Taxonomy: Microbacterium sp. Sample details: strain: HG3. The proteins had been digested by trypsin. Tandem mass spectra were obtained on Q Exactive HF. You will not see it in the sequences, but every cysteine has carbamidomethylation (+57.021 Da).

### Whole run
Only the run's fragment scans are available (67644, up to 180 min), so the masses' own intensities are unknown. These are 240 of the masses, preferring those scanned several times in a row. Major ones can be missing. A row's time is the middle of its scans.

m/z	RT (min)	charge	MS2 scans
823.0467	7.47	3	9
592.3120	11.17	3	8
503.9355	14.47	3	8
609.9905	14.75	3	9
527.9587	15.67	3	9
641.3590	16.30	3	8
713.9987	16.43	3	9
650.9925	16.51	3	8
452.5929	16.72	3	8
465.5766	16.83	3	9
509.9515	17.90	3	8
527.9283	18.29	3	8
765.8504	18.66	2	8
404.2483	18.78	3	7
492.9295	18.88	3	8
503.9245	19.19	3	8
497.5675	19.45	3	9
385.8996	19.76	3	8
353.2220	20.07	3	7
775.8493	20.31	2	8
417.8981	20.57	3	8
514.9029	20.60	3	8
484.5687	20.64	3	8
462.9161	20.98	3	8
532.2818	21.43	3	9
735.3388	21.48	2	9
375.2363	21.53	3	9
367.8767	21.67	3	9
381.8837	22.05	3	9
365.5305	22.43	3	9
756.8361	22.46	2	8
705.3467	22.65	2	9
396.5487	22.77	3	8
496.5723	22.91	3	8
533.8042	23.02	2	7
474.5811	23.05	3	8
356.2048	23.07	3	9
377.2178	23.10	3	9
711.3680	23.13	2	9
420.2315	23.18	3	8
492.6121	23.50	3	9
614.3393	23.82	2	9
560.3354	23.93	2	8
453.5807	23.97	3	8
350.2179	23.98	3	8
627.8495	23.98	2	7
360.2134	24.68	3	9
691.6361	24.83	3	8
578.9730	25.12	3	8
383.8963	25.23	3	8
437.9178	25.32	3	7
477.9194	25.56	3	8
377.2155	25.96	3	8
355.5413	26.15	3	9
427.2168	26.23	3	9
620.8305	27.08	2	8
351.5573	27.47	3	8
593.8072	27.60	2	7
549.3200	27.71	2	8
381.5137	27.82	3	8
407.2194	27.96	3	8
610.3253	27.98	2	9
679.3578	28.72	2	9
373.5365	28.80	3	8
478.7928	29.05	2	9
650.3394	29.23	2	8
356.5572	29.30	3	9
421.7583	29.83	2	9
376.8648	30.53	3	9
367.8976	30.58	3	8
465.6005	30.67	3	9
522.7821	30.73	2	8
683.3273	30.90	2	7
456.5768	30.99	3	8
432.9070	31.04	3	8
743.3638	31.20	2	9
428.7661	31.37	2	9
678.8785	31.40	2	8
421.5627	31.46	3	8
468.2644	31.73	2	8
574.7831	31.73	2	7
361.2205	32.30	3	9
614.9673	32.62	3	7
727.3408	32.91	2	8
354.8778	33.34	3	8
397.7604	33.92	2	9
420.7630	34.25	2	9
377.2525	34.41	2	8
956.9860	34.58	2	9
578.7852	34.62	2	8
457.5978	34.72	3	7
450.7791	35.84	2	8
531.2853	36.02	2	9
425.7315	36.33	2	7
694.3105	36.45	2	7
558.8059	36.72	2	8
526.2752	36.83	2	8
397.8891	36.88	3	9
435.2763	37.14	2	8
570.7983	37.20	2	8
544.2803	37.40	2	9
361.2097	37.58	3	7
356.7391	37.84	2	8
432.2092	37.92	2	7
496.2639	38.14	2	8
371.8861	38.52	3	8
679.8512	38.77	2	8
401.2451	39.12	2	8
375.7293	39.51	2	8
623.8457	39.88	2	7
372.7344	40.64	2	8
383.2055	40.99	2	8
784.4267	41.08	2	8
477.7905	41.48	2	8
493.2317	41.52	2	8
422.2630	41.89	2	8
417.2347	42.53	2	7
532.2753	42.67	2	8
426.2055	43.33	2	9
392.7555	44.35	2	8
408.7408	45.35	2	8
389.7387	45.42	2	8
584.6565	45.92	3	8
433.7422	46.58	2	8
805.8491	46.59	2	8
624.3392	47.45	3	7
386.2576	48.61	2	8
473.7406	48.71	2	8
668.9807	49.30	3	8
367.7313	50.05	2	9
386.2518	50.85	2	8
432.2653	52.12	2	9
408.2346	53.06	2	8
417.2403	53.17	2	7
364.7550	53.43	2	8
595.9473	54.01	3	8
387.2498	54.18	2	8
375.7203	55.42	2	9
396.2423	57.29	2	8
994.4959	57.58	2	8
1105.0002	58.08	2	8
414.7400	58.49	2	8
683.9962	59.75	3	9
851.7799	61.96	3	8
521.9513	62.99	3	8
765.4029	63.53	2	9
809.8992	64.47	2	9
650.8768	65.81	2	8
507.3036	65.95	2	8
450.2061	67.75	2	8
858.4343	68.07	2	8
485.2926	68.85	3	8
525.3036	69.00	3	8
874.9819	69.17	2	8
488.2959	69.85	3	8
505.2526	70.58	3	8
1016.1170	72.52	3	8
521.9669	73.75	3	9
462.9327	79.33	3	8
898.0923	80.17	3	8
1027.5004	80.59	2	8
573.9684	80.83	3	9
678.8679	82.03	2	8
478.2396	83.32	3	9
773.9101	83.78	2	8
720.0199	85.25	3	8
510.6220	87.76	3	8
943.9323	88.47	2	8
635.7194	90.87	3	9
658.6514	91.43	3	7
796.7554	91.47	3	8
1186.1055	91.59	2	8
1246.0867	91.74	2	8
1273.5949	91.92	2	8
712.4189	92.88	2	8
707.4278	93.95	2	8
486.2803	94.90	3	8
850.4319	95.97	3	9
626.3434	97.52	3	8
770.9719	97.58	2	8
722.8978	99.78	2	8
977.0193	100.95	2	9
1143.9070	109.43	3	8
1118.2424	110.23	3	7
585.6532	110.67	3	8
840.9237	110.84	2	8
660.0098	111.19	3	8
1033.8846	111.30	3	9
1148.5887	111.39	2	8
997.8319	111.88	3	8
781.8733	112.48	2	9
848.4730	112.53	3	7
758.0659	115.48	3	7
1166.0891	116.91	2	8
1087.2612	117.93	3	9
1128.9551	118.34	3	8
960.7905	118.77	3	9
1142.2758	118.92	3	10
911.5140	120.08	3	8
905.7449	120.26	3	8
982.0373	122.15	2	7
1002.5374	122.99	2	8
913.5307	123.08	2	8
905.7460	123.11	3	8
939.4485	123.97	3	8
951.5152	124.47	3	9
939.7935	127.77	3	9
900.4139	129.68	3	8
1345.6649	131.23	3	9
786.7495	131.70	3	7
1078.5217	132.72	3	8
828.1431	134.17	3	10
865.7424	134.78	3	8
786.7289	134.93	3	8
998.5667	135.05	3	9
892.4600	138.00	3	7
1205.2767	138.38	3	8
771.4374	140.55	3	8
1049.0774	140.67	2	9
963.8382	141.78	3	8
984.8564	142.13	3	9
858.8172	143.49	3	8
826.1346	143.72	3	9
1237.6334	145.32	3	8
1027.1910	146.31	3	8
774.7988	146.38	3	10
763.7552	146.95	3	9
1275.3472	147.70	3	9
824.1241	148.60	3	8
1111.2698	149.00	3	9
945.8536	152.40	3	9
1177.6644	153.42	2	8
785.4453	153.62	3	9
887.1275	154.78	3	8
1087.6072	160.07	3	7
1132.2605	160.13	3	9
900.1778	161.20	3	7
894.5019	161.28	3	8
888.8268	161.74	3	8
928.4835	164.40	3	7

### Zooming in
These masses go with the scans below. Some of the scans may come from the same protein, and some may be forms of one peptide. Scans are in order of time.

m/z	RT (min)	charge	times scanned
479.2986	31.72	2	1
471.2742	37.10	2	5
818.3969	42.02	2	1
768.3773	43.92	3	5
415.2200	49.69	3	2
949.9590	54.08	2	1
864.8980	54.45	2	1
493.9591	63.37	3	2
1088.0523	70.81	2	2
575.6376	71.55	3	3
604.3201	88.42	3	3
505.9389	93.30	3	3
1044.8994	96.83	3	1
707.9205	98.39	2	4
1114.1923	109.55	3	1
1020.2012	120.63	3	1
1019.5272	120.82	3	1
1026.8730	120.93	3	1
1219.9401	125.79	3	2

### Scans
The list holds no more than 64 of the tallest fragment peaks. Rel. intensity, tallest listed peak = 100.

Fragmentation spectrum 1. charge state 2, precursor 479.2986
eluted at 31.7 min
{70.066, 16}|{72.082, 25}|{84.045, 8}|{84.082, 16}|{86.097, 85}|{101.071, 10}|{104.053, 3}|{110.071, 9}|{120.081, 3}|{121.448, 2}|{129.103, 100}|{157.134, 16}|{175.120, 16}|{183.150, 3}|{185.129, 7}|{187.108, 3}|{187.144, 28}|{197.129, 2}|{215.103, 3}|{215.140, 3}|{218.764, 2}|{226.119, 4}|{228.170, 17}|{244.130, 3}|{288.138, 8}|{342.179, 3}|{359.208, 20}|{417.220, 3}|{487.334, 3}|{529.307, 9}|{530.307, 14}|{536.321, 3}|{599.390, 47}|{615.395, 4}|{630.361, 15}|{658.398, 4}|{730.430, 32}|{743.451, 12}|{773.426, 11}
Peak identities: {"175.120": "y1 +R", "599.390": "y5", "730.430": "y6 +M", "228.170": "b2 +VK", "359.208": "b3 +M", "187.144": "internal IT-CO", "197.129": "internal IT-H2O", "215.140": "internal IT", "70.066": "imm. P", "72.082": "imm. V", "84.082": "imm. K-NH3", "86.097": "imm. L/I", "104.053": "imm. M"}
Proposed peptide: VKMPITIR - high
From: Alpha-ketoacid dehydrogenase subunit beta (NMQ05_09280, A0ACD4B147, Microbacterium maritypicum)

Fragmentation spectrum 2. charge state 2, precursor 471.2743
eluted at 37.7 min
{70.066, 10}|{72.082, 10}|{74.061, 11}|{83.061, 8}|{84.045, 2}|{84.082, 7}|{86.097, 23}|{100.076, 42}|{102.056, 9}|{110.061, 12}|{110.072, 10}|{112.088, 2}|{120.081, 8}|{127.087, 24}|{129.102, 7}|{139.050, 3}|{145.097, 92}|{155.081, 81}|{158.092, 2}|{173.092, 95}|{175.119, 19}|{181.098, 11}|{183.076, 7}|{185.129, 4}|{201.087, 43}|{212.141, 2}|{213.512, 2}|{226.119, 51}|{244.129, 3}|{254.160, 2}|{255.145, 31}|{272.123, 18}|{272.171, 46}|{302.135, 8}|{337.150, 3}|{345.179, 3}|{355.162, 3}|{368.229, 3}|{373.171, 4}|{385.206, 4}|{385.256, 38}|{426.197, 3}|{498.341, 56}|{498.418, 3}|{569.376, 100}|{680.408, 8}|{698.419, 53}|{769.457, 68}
Peak identities: {"175.119": "y1 +R", "272.171": "y2 +P", "385.256": "y3 +L", "498.341": "y4 +L", "569.376": "y5 +A", "698.419": "y6 +E", "769.457": "y7 +A", "173.092": "b2 +AT", "244.129": "b3 +A", "373.171": "b4 +E", "158.092": "y1-NH3", "254.160": "y2-H2O", "255.145": "y2-NH3", "368.229": "y3-NH3", "680.408": "y6-H2O", "155.081": "b2-H2O", "226.119": "b3-H2O", "355.162": "b4-H2O", "426.197": "b5-H2O", "145.097": "a2", "345.179": "a4", "183.076": "internal AE-H2O", "185.129": "internal AL", "201.087": "internal AE", "272.123": "internal AEA", "302.135": "internal TAE", "385.206": "internal AEAL", "70.066": "imm. P", "74.061": "imm. T", "84.045": "imm. E-H2O", "86.097": "imm. L/I", "102.056": "imm. E", "112.088": "imm. R-NH3"}
Proposed peptide: ATAEALLPR - very high

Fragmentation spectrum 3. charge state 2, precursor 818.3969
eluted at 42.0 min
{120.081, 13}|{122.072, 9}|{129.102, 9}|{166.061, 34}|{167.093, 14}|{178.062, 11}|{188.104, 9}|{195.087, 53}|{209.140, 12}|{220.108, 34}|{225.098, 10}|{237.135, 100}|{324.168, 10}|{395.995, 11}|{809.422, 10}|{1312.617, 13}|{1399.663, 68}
Peak identities: {"237.135": "b2 +VH", "324.168": "b3 +S", "129.102": "y1-H2O", "209.140": "a2", "120.081": "imm. F"}
Proposed peptide: VHSECLTGEAFGSLK as its M+1 isotope - low
From: Bifunctional 3,4-dihydroxy-2-butanone-4-phosphate synthase/GTP cyclohydrolase II (NMQ05_12355, A0ACD4B2Z0, Microbacterium maritypicum), if the peptide is right

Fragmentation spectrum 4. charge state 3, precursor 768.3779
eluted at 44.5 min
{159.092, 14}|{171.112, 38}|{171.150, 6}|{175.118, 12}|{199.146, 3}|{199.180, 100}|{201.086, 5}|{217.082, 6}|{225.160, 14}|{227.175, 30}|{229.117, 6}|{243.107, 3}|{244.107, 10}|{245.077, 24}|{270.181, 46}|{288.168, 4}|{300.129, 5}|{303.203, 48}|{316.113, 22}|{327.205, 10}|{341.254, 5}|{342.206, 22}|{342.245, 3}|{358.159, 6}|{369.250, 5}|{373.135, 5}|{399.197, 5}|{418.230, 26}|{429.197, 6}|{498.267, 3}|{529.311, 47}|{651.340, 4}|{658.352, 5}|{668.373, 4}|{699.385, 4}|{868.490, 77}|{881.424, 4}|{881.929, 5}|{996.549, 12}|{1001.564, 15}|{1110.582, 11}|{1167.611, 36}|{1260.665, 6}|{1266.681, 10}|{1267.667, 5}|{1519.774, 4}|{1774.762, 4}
Peak identities: {"303.203": "y3 +GVK", "418.230": "y4 +D", "1260.665": "y12", "881.424": "y16^2", "227.175": "b2 +LL", "342.206": "b3 +D", "199.180": "a2", "316.113": "internal DEA", "358.159": "internal LDE", "373.135": "internal DEAG", "429.197": "internal LDEA", "159.092": "imm. W", "881.929": "y16^2 iso1"}
Proposed peptide: LLDEAGWEEGSDGIREKDGVK - high
Probable co-eluting peptide: VAVVGNQPLEPSAVR, 2+, precursor 768.43. Ions: b2 171.112, y1 175.118, b3 270.181, b4 369.250, y5 529.311, y6 658.352, b7 668.373, y8 868.490, y9 996.549, y11 1167.611, y12 1266.681

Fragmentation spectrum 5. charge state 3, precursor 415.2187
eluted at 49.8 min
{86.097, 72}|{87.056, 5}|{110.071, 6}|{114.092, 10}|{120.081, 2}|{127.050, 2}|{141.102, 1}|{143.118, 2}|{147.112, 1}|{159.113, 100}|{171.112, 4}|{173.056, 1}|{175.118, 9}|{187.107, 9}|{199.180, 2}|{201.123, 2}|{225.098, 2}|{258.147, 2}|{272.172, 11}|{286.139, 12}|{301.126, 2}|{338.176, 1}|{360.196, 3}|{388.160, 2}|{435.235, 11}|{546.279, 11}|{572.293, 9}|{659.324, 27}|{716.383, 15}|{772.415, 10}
Peak identities: {"175.118": "y1 +R", "272.172": "y2 +P", "435.235": "y3 +Y", "572.293": "y4 +H", "659.324": "y5 +S", "772.415": "y6 +L", "187.107": "b2 +SV", "159.113": "a2", "173.056": "internal GD", "201.123": "internal LS", "225.098": "internal SH", "286.139": "internal GDL", "388.160": "internal SHY", "86.097": "imm. L/I", "110.071": "imm. H"}
Proposed peptide: SVGDLLSHYPR - very high

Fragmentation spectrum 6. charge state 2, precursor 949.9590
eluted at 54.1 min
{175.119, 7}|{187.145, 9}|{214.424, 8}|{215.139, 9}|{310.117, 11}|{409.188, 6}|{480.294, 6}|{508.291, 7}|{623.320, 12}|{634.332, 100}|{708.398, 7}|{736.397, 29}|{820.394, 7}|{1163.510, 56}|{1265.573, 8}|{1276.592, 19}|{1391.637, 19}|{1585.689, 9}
Peak identities: {"175.119": "y1 +R", "634.332": "y5", "820.394": "y7 +AD", "1163.510": "y10 +PMD", "1276.592": "y11 +L", "1391.637": "y12 +D", "1585.689": "y14 +GH", "215.139": "b2 +TL", "508.291": "b5 +VGH", "623.320": "b6 +D", "736.397": "b7 +L", "1265.573": "b12", "187.145": "a2", "480.294": "a5", "310.117": "internal GHD"}
Proposed peptide: TLVGHDLPMDADPAQYR - very high

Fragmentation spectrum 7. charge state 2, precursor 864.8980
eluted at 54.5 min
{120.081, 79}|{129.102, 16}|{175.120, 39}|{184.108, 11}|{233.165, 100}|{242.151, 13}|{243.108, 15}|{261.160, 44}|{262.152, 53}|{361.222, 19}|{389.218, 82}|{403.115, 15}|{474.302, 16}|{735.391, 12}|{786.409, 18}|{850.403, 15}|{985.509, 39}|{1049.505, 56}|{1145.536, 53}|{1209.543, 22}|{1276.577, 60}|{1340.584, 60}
Peak identities: {"175.120": "y1 +R", "262.152": "y2 +S", "361.222": "y3 +V", "474.302": "y4 +I", "735.391": "y6 +NM[Oxidation]", "850.403": "y7 +D", "1049.505": "y9 +AQ", "1209.543": "y10 +C", "1340.584": "y11 +M", "261.160": "b2 +FL", "389.218": "b3 +Q", "786.409": "y7-CH4SO", "985.509": "y9-CH4SO", "1145.536": "y10-CH4SO", "1276.577": "y11-CH4SO", "233.165": "a2", "242.151": "internal LQ", "120.081": "imm. F"}
Proposed peptide: FLQMCAQDNM[Oxidation]IVSR - very high

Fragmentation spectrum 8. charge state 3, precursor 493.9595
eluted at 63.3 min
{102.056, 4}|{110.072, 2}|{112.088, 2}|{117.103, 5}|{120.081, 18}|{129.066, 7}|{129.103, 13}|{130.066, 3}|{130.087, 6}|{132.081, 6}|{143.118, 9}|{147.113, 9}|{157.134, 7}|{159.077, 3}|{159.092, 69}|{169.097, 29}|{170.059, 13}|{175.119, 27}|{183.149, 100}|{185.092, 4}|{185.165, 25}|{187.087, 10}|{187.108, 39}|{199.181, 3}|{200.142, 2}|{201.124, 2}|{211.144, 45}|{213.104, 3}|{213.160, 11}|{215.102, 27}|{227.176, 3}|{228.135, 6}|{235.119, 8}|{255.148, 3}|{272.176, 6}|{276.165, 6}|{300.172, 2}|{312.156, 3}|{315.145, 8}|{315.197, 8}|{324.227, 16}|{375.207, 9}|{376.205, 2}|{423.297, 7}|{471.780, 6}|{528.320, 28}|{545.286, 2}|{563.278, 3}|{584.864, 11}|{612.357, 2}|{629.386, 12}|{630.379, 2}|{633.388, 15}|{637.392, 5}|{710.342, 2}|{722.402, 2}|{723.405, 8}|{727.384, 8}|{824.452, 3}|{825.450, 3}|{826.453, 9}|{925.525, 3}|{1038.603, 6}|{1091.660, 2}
Peak identities: {"175.119": "y1 +R", "629.386": "y5", "315.197": "y5^2", "471.780": "y8^2 +VVD", "528.320": "y9^2 +L", "584.864": "y10^2 +I", "633.388": "y11^2 +P", "215.102": "b2 +VD", "312.156": "b3 +P", "637.392": "b6 +ILV", "612.357": "y5-NH3", "727.384": "y6-NH3", "826.453": "y7-NH3", "925.525": "y8-NH3", "1038.603": "y9-NH3", "187.108": "a2", "324.227": "internal PIL", "423.297": "internal PILV", "112.088": "imm. R-NH3"}
Proposed peptide: VDPILVVDAVQRR - very high
From: ABC transporter domain-containing protein (MLI01_23830, A0A4Y4B6U4, Microbacterium maritypicum)

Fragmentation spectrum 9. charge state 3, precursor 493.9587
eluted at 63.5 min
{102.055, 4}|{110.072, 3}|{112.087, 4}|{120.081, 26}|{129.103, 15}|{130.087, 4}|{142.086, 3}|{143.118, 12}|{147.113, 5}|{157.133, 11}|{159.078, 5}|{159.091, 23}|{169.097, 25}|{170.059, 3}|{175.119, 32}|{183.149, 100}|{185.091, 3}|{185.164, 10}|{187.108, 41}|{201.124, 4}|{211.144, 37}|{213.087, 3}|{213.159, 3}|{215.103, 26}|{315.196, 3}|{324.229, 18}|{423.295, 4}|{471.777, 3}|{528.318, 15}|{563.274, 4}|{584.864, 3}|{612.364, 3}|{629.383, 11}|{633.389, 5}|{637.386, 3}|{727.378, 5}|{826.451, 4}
The same precursor as scan 8 and at about the same time. The peaks in common include scan 8's b6, y1, y5, y5^2, y8^2, y9^2, y10^2 and y11^2.
Peak identities: {"175.119": "y1 +R", "629.383": "y5", "315.196": "y5^2", "471.777": "y8^2 +VVD", "528.318": "y9^2 +L", "584.864": "y10^2 +I", "633.389": "y11^2 +P", "215.103": "b2 +VD", "637.386": "b6", "612.364": "y5-NH3", "727.378": "y6-NH3", "826.451": "y7-NH3", "187.108": "a2", "324.229": "internal PIL", "423.295": "internal PILV", "112.087": "imm. R-NH3"}
Proposed peptide: VDPILVVDAVQRR - very high
From: ABC transporter domain-containing protein (MLI01_23830, A0A4Y4B6U4, Microbacterium maritypicum)

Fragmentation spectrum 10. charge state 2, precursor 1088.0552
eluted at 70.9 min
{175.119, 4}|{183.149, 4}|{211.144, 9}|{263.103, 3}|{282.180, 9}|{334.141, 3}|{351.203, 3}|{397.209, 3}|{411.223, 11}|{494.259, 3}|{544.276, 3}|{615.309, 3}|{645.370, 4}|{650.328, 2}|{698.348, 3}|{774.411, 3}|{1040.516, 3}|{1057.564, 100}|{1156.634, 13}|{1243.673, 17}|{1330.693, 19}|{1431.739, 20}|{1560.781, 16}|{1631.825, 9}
Peak identities: {"175.119": "y1 +R", "645.370": "y5", "774.411": "y6 +E", "1057.564": "y9 +PSV", "1156.634": "y10 +V", "1243.673": "y11 +S", "1330.693": "y12 +S", "1431.739": "y13 +T", "1560.781": "y14 +E", "1631.825": "y15 +A", "263.103": "b2 +FD", "334.141": "b3 +A", "544.276": "b5 +PL", "615.309": "b6 +A", "183.149": "internal PL-CO", "211.144": "internal PL", "282.180": "internal APL", "397.209": "internal DAPL", "411.223": "internal PLAE"}
Proposed peptide: FDAPLAETSSVPSVEQTQLR - very high

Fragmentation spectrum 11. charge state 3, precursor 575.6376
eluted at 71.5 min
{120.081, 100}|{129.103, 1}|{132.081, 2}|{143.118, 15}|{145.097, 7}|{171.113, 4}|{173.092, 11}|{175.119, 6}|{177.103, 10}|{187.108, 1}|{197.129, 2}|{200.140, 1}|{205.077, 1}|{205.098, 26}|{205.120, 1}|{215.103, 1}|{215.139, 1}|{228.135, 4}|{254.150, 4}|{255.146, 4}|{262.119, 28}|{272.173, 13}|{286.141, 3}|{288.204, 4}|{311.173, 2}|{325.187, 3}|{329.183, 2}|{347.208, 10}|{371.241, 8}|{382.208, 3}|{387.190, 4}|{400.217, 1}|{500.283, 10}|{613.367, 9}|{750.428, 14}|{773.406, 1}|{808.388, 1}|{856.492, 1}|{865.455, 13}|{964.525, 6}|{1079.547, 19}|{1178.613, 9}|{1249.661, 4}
Peak identities: {"175.119": "y1 +R", "272.173": "y2 +P", "371.241": "y3 +V", "500.283": "y4 +E", "613.367": "y5 +L", "750.428": "y6 +H", "865.455": "y7 +D", "964.525": "y8 +V", "1079.547": "y9 +D", "1178.613": "y10 +V", "1249.661": "y11 +A", "205.098": "b2 +FG", "262.119": "b3 +G", "255.146": "y2-NH3", "177.103": "a2", "143.118": "internal GL-CO", "145.097": "internal TA-CO", "171.113": "internal GL", "173.092": "internal TA", "187.108": "internal VD-CO", "197.129": "internal VP", "215.103": "internal VD", "215.139": "internal LT", "228.135": "internal GGL", "286.141": "internal AVD", "329.183": "internal GGLT", "387.190": "internal TAVD", "120.081": "imm. F"}
Proposed peptide: FGGLTAVDVDHLEVPR - very high
From: ABC transporter domain-containing protein (MLI01_23830, A0A4Y4B6U4, Microbacterium maritypicum)

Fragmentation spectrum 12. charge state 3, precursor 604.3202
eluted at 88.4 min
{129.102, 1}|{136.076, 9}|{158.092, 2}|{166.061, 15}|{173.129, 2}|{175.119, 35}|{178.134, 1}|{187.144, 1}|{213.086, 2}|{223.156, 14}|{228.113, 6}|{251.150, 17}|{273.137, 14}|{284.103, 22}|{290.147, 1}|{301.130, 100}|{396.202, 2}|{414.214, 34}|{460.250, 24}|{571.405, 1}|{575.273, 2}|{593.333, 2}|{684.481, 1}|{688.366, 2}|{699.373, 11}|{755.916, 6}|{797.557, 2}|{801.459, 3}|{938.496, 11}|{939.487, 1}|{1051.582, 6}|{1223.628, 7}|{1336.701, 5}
Peak identities: {"175.119": "y1 +R", "290.147": "y2 +D", "460.250": "y4 +AV", "575.273": "y5 +D", "688.366": "y6 +L", "593.333": "y10^2", "699.373": "y12^2 +PD", "755.916": "y13^2 +L", "301.130": "b2 +YH", "414.214": "b3 +L", "158.092": "y1-NH3", "396.202": "b3-H2O", "273.137": "a2", "213.086": "internal PD", "223.156": "internal HL-CO", "251.150": "internal HL", "136.076": "imm. Y"}
Proposed peptide: YHLPDLDRLLDAVDR - very high
From: Alpha-ketoacid dehydrogenase subunit beta (NMQ05_09280, A0ACD4B147, Microbacterium maritypicum)

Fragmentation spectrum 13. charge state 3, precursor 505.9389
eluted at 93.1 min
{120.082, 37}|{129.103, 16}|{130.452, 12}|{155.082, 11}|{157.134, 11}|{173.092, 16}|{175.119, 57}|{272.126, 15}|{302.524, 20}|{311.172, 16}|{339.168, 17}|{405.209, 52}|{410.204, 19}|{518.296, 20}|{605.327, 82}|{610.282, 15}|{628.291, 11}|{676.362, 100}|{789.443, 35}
Peak identities: {"175.119": "y1 +R", "405.209": "y3 +TE", "518.296": "y4 +I", "605.327": "y5 +S", "676.362": "y6 +A", "789.443": "y7 +I", "628.291": "b7", "339.168": "b4-H2O", "410.204": "b5-H2O", "610.282": "b7-H2O", "173.092": "a2", "272.126": "internal AAE"}
Proposed peptide: EAGVAAEVIASITER - very high
From: Alpha-ketoacid dehydrogenase subunit beta (NMQ05_09280, A0ACD4B147, Microbacterium maritypicum)

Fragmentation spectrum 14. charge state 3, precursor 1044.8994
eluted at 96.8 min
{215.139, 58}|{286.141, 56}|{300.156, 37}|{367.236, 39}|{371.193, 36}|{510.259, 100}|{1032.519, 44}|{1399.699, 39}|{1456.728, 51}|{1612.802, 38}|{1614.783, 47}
Peak identities: {"1399.699": "y11", "1456.728": "y12 +G", "1612.802": "y14 +GV", "300.156": "b3 +ELG", "510.259": "b5-H2O", "215.139": "a2", "286.141": "internal GLD", "371.193": "internal IEQ"}
Proposed peptide: ELGLDVIEQVPLIVGVGPNNHQYLETKR as its M+2 isotope - low or ELGLDVIEQ[Deamidated]VPLIVGVGPNNHQYLETKR as its M+1 isotope - very low
From: Bifunctional 3,4-dihydroxy-2-butanone-4-phosphate synthase/GTP cyclohydrolase II (NMQ05_12355, A0ACD4B2Z0, Microbacterium maritypicum), if the peptide is right

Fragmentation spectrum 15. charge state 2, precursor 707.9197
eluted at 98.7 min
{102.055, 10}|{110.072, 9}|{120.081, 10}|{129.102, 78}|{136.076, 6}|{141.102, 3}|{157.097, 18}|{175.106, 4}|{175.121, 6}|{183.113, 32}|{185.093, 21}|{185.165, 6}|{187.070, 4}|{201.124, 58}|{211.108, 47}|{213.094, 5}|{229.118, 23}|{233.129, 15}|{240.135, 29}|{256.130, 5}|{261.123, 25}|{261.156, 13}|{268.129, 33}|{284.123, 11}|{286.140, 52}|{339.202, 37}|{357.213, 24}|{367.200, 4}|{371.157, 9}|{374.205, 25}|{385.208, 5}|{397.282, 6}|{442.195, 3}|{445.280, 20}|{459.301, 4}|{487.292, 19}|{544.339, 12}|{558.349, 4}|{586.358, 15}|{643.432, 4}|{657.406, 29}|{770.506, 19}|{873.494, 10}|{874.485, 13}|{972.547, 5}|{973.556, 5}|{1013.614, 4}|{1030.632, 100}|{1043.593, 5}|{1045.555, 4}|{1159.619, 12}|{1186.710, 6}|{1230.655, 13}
Peak identities: no assignments
Proposed peptide: no reliable match

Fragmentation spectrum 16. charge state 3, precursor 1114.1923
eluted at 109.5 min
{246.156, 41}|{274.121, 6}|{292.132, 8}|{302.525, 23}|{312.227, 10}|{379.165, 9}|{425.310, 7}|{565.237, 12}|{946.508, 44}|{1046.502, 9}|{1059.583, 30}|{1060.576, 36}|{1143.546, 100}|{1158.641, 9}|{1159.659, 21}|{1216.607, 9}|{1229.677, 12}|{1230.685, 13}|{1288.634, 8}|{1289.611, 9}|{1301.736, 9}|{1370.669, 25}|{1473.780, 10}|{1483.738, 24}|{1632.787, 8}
Peak identities: {"246.156": "y2 +AR", "1046.502": "y10", "1143.546": "y11 +P", "1370.669": "y13 +NL", "1483.738": "y14 +L", "274.121": "b2 +WS", "565.237": "b5 +SGF"}
Proposed peptide: WSSGFICAPMPADLADHLNLPPMVAASEDAR as its M+1 isotope - low
From: Bifunctional 3,4-dihydroxy-2-butanone-4-phosphate synthase/GTP cyclohydrolase II (NMQ05_12355, A0ACD4B2Z0, Microbacterium maritypicum), if the peptide is right

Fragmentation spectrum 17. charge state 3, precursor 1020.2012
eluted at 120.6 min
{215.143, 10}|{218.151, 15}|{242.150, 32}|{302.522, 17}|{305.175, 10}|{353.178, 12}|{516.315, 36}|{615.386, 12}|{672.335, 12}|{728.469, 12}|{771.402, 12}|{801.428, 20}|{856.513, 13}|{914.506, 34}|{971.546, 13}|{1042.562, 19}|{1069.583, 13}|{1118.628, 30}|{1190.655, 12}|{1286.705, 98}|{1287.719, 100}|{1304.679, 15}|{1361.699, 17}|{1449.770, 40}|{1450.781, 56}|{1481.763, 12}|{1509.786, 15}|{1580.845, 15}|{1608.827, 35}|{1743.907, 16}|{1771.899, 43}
Peak identities: {"218.151": "y2 +AK", "516.315": "y5 +AQV", "615.386": "y6 +V", "728.469": "y7 +I", "856.513": "y8 +Q", "971.546": "y9 +D", "1118.628": "y10 +F", "1286.705": "y12 +PA", "1449.770": "y13 +Y", "801.428": "b7", "914.506": "b8 +I", "1042.562": "b9 +Q", "1304.679": "b11 +FD", "1361.699": "b12 +G", "672.335": "b12-H2O^2", "242.150": "internal IQ", "1287.719": "y12 iso1", "1450.781": "y13 iso1"}
Proposed peptide: GYRPVVEIQFDGFVYPAFDQIVAQVAK as its M+2 isotope - very high
From: Alpha-ketoacid dehydrogenase subunit beta (NMQ05_09280, A0ACD4B147, Microbacterium maritypicum)

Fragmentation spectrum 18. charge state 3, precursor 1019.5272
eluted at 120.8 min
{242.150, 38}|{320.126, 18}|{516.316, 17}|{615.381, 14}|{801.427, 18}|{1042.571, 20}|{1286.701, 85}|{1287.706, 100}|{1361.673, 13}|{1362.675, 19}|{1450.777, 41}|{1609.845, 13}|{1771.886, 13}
Peak identities: {"516.316": "y5", "615.381": "y6 +V", "1286.701": "y12", "801.427": "b7", "1042.571": "b9 +IQ", "1361.673": "b12 +FDG", "242.150": "internal IQ", "320.126": "internal FDG", "1287.706": "y12 iso1", "1362.675": "b12 iso1"}
Proposed peptide: GYRPVVEIQFDGFVYPAFDQIVAQVAK - low
From: Alpha-ketoacid dehydrogenase subunit beta (NMQ05_09280, A0ACD4B147, Microbacterium maritypicum), if the peptide is right

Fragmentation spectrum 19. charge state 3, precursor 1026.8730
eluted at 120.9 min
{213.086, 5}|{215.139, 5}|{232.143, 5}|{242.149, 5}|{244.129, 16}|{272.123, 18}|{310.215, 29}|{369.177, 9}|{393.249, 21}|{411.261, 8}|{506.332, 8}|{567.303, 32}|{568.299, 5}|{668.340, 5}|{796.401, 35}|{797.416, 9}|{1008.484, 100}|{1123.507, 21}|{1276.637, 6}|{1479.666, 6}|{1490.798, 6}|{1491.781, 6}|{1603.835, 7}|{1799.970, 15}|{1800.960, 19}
Peak identities: {"567.303": "y5", "668.340": "y6 +T", "796.401": "y8 +GA", "1008.484": "y10 +PD", "1123.507": "y11 +D", "1479.666": "y14 +NEI", "272.123": "b3 +DGV", "369.177": "b4 +P", "244.129": "a3", "213.086": "internal DP", "215.139": "internal IT", "242.149": "internal QL", "411.261": "internal PVIT"}
Proposed peptide: DGVPVITIEQLIAHLNEIDPDGATPSAHR - high
From: Bifunctional 3,4-dihydroxy-2-butanone-4-phosphate synthase/GTP cyclohydrolase II (NMQ05_12355, A0ACD4B2Z0, Microbacterium maritypicum)

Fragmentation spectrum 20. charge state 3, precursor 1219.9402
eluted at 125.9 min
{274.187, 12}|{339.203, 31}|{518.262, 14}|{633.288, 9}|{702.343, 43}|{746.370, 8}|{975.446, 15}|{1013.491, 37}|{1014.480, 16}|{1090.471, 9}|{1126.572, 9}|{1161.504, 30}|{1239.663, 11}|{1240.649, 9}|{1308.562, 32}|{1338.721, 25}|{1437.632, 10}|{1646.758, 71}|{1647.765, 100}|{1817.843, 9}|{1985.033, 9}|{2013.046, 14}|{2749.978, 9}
Peak identities: {"274.187": "y2 +VR", "518.262": "y4 +DE", "633.288": "y5 +D", "746.370": "y6 +I", "975.446": "y8 +ND", "1090.471": "y9 +D", "1161.504": "y10 +A", "1308.562": "y11 +F", "1646.758": "y14 +PLQ", "702.343": "b6", "1013.491": "b9 +PVD", "1126.572": "b10 +L", "1239.663": "b11 +L", "1338.721": "b12 +V", "1240.649": "b23-NH3^2", "339.203": "internal PLQ", "1647.765": "y14 iso1"}
Proposed peptide: LRDTTDPVDLLVNNAGFGLPLQFADNDIDDEVR - high

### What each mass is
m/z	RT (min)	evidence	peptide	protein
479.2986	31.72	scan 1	VKMPITIR	Alpha-ketoacid dehydrogenase subunit beta (A0ACD4B147)
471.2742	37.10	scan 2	ATAEALLPR	-
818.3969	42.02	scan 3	VHSECLTGEAFGSLK as its M+1 isotope (uncertain)	Bifunctional 3,4-dihydroxy-2-butanone-4-phosphate synthase/GTP cyclohydrolase II (A0ACD4B2Z0), if the peptide is right
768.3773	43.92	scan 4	LLDEAGWEEGSDGIREKDGVK	-
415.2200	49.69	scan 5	SVGDLLSHYPR	-
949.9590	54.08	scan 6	TLVGHDLPMDADPAQYR	-
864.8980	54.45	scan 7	FLQMCAQDNM[Oxidation]IVSR	-
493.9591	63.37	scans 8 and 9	VDPILVVDAVQRR	ABC transporter domain-containing protein (A0A4Y4B6U4)
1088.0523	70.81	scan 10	FDAPLAETSSVPSVEQTQLR	-
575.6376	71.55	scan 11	FGGLTAVDVDHLEVPR	ABC transporter domain-containing protein (A0A4Y4B6U4)
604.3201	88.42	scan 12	YHLPDLDRLLDAVDR	Alpha-ketoacid dehydrogenase subunit beta (A0ACD4B147)
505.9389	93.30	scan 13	EAGVAAEVIASITER	Alpha-ketoacid dehydrogenase subunit beta (A0ACD4B147)
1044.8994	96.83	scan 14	ELGLDVIEQVPLIVGVGPNNHQYLETKR as its M+2 isotope (only a guess)	Bifunctional 3,4-dihydroxy-2-butanone-4-phosphate synthase/GTP cyclohydrolase II (A0ACD4B2Z0), if the peptide is right
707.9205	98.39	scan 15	unknown	-
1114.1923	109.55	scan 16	WSSGFICAPMPADLADHLNLPPMVAASEDAR as its M+1 isotope (uncertain)	Bifunctional 3,4-dihydroxy-2-butanone-4-phosphate synthase/GTP cyclohydrolase II (A0ACD4B2Z0), if the peptide is right
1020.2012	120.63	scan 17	GYRPVVEIQFDGFVYPAFDQIVAQVAK as its M+2 isotope	Alpha-ketoacid dehydrogenase subunit beta (A0ACD4B147)
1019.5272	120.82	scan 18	GYRPVVEIQFDGFVYPAFDQIVAQVAK (uncertain)	Alpha-ketoacid dehydrogenase subunit beta (A0ACD4B147), if the peptide is right
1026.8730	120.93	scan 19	DGVPVITIEQLIAHLNEIDPDGATPSAHR	Bifunctional 3,4-dihydroxy-2-butanone-4-phosphate synthase/GTP cyclohydrolase II (A0ACD4B2Z0)
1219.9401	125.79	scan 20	LRDTTDPVDLLVNNAGFGLPLQFADNDIDDEVR	-

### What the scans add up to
- Scans 1, 12, 13 and 17: 4 peptides of Alpha-ketoacid dehydrogenase subunit beta (NMQ05_09280, A0ACD4B147, Microbacterium maritypicum). These scans cover residues 74-100, 109-116, 268-282 and 309-323 of its 336 residues. Scan 18 may belong here too.
- Scans 8, 9 and 11: 2 peptides of ABC transporter domain-containing protein (MLI01_23830, A0A4Y4B6U4, Microbacterium maritypicum). These scans cover residues 47-75 of its 348 residues.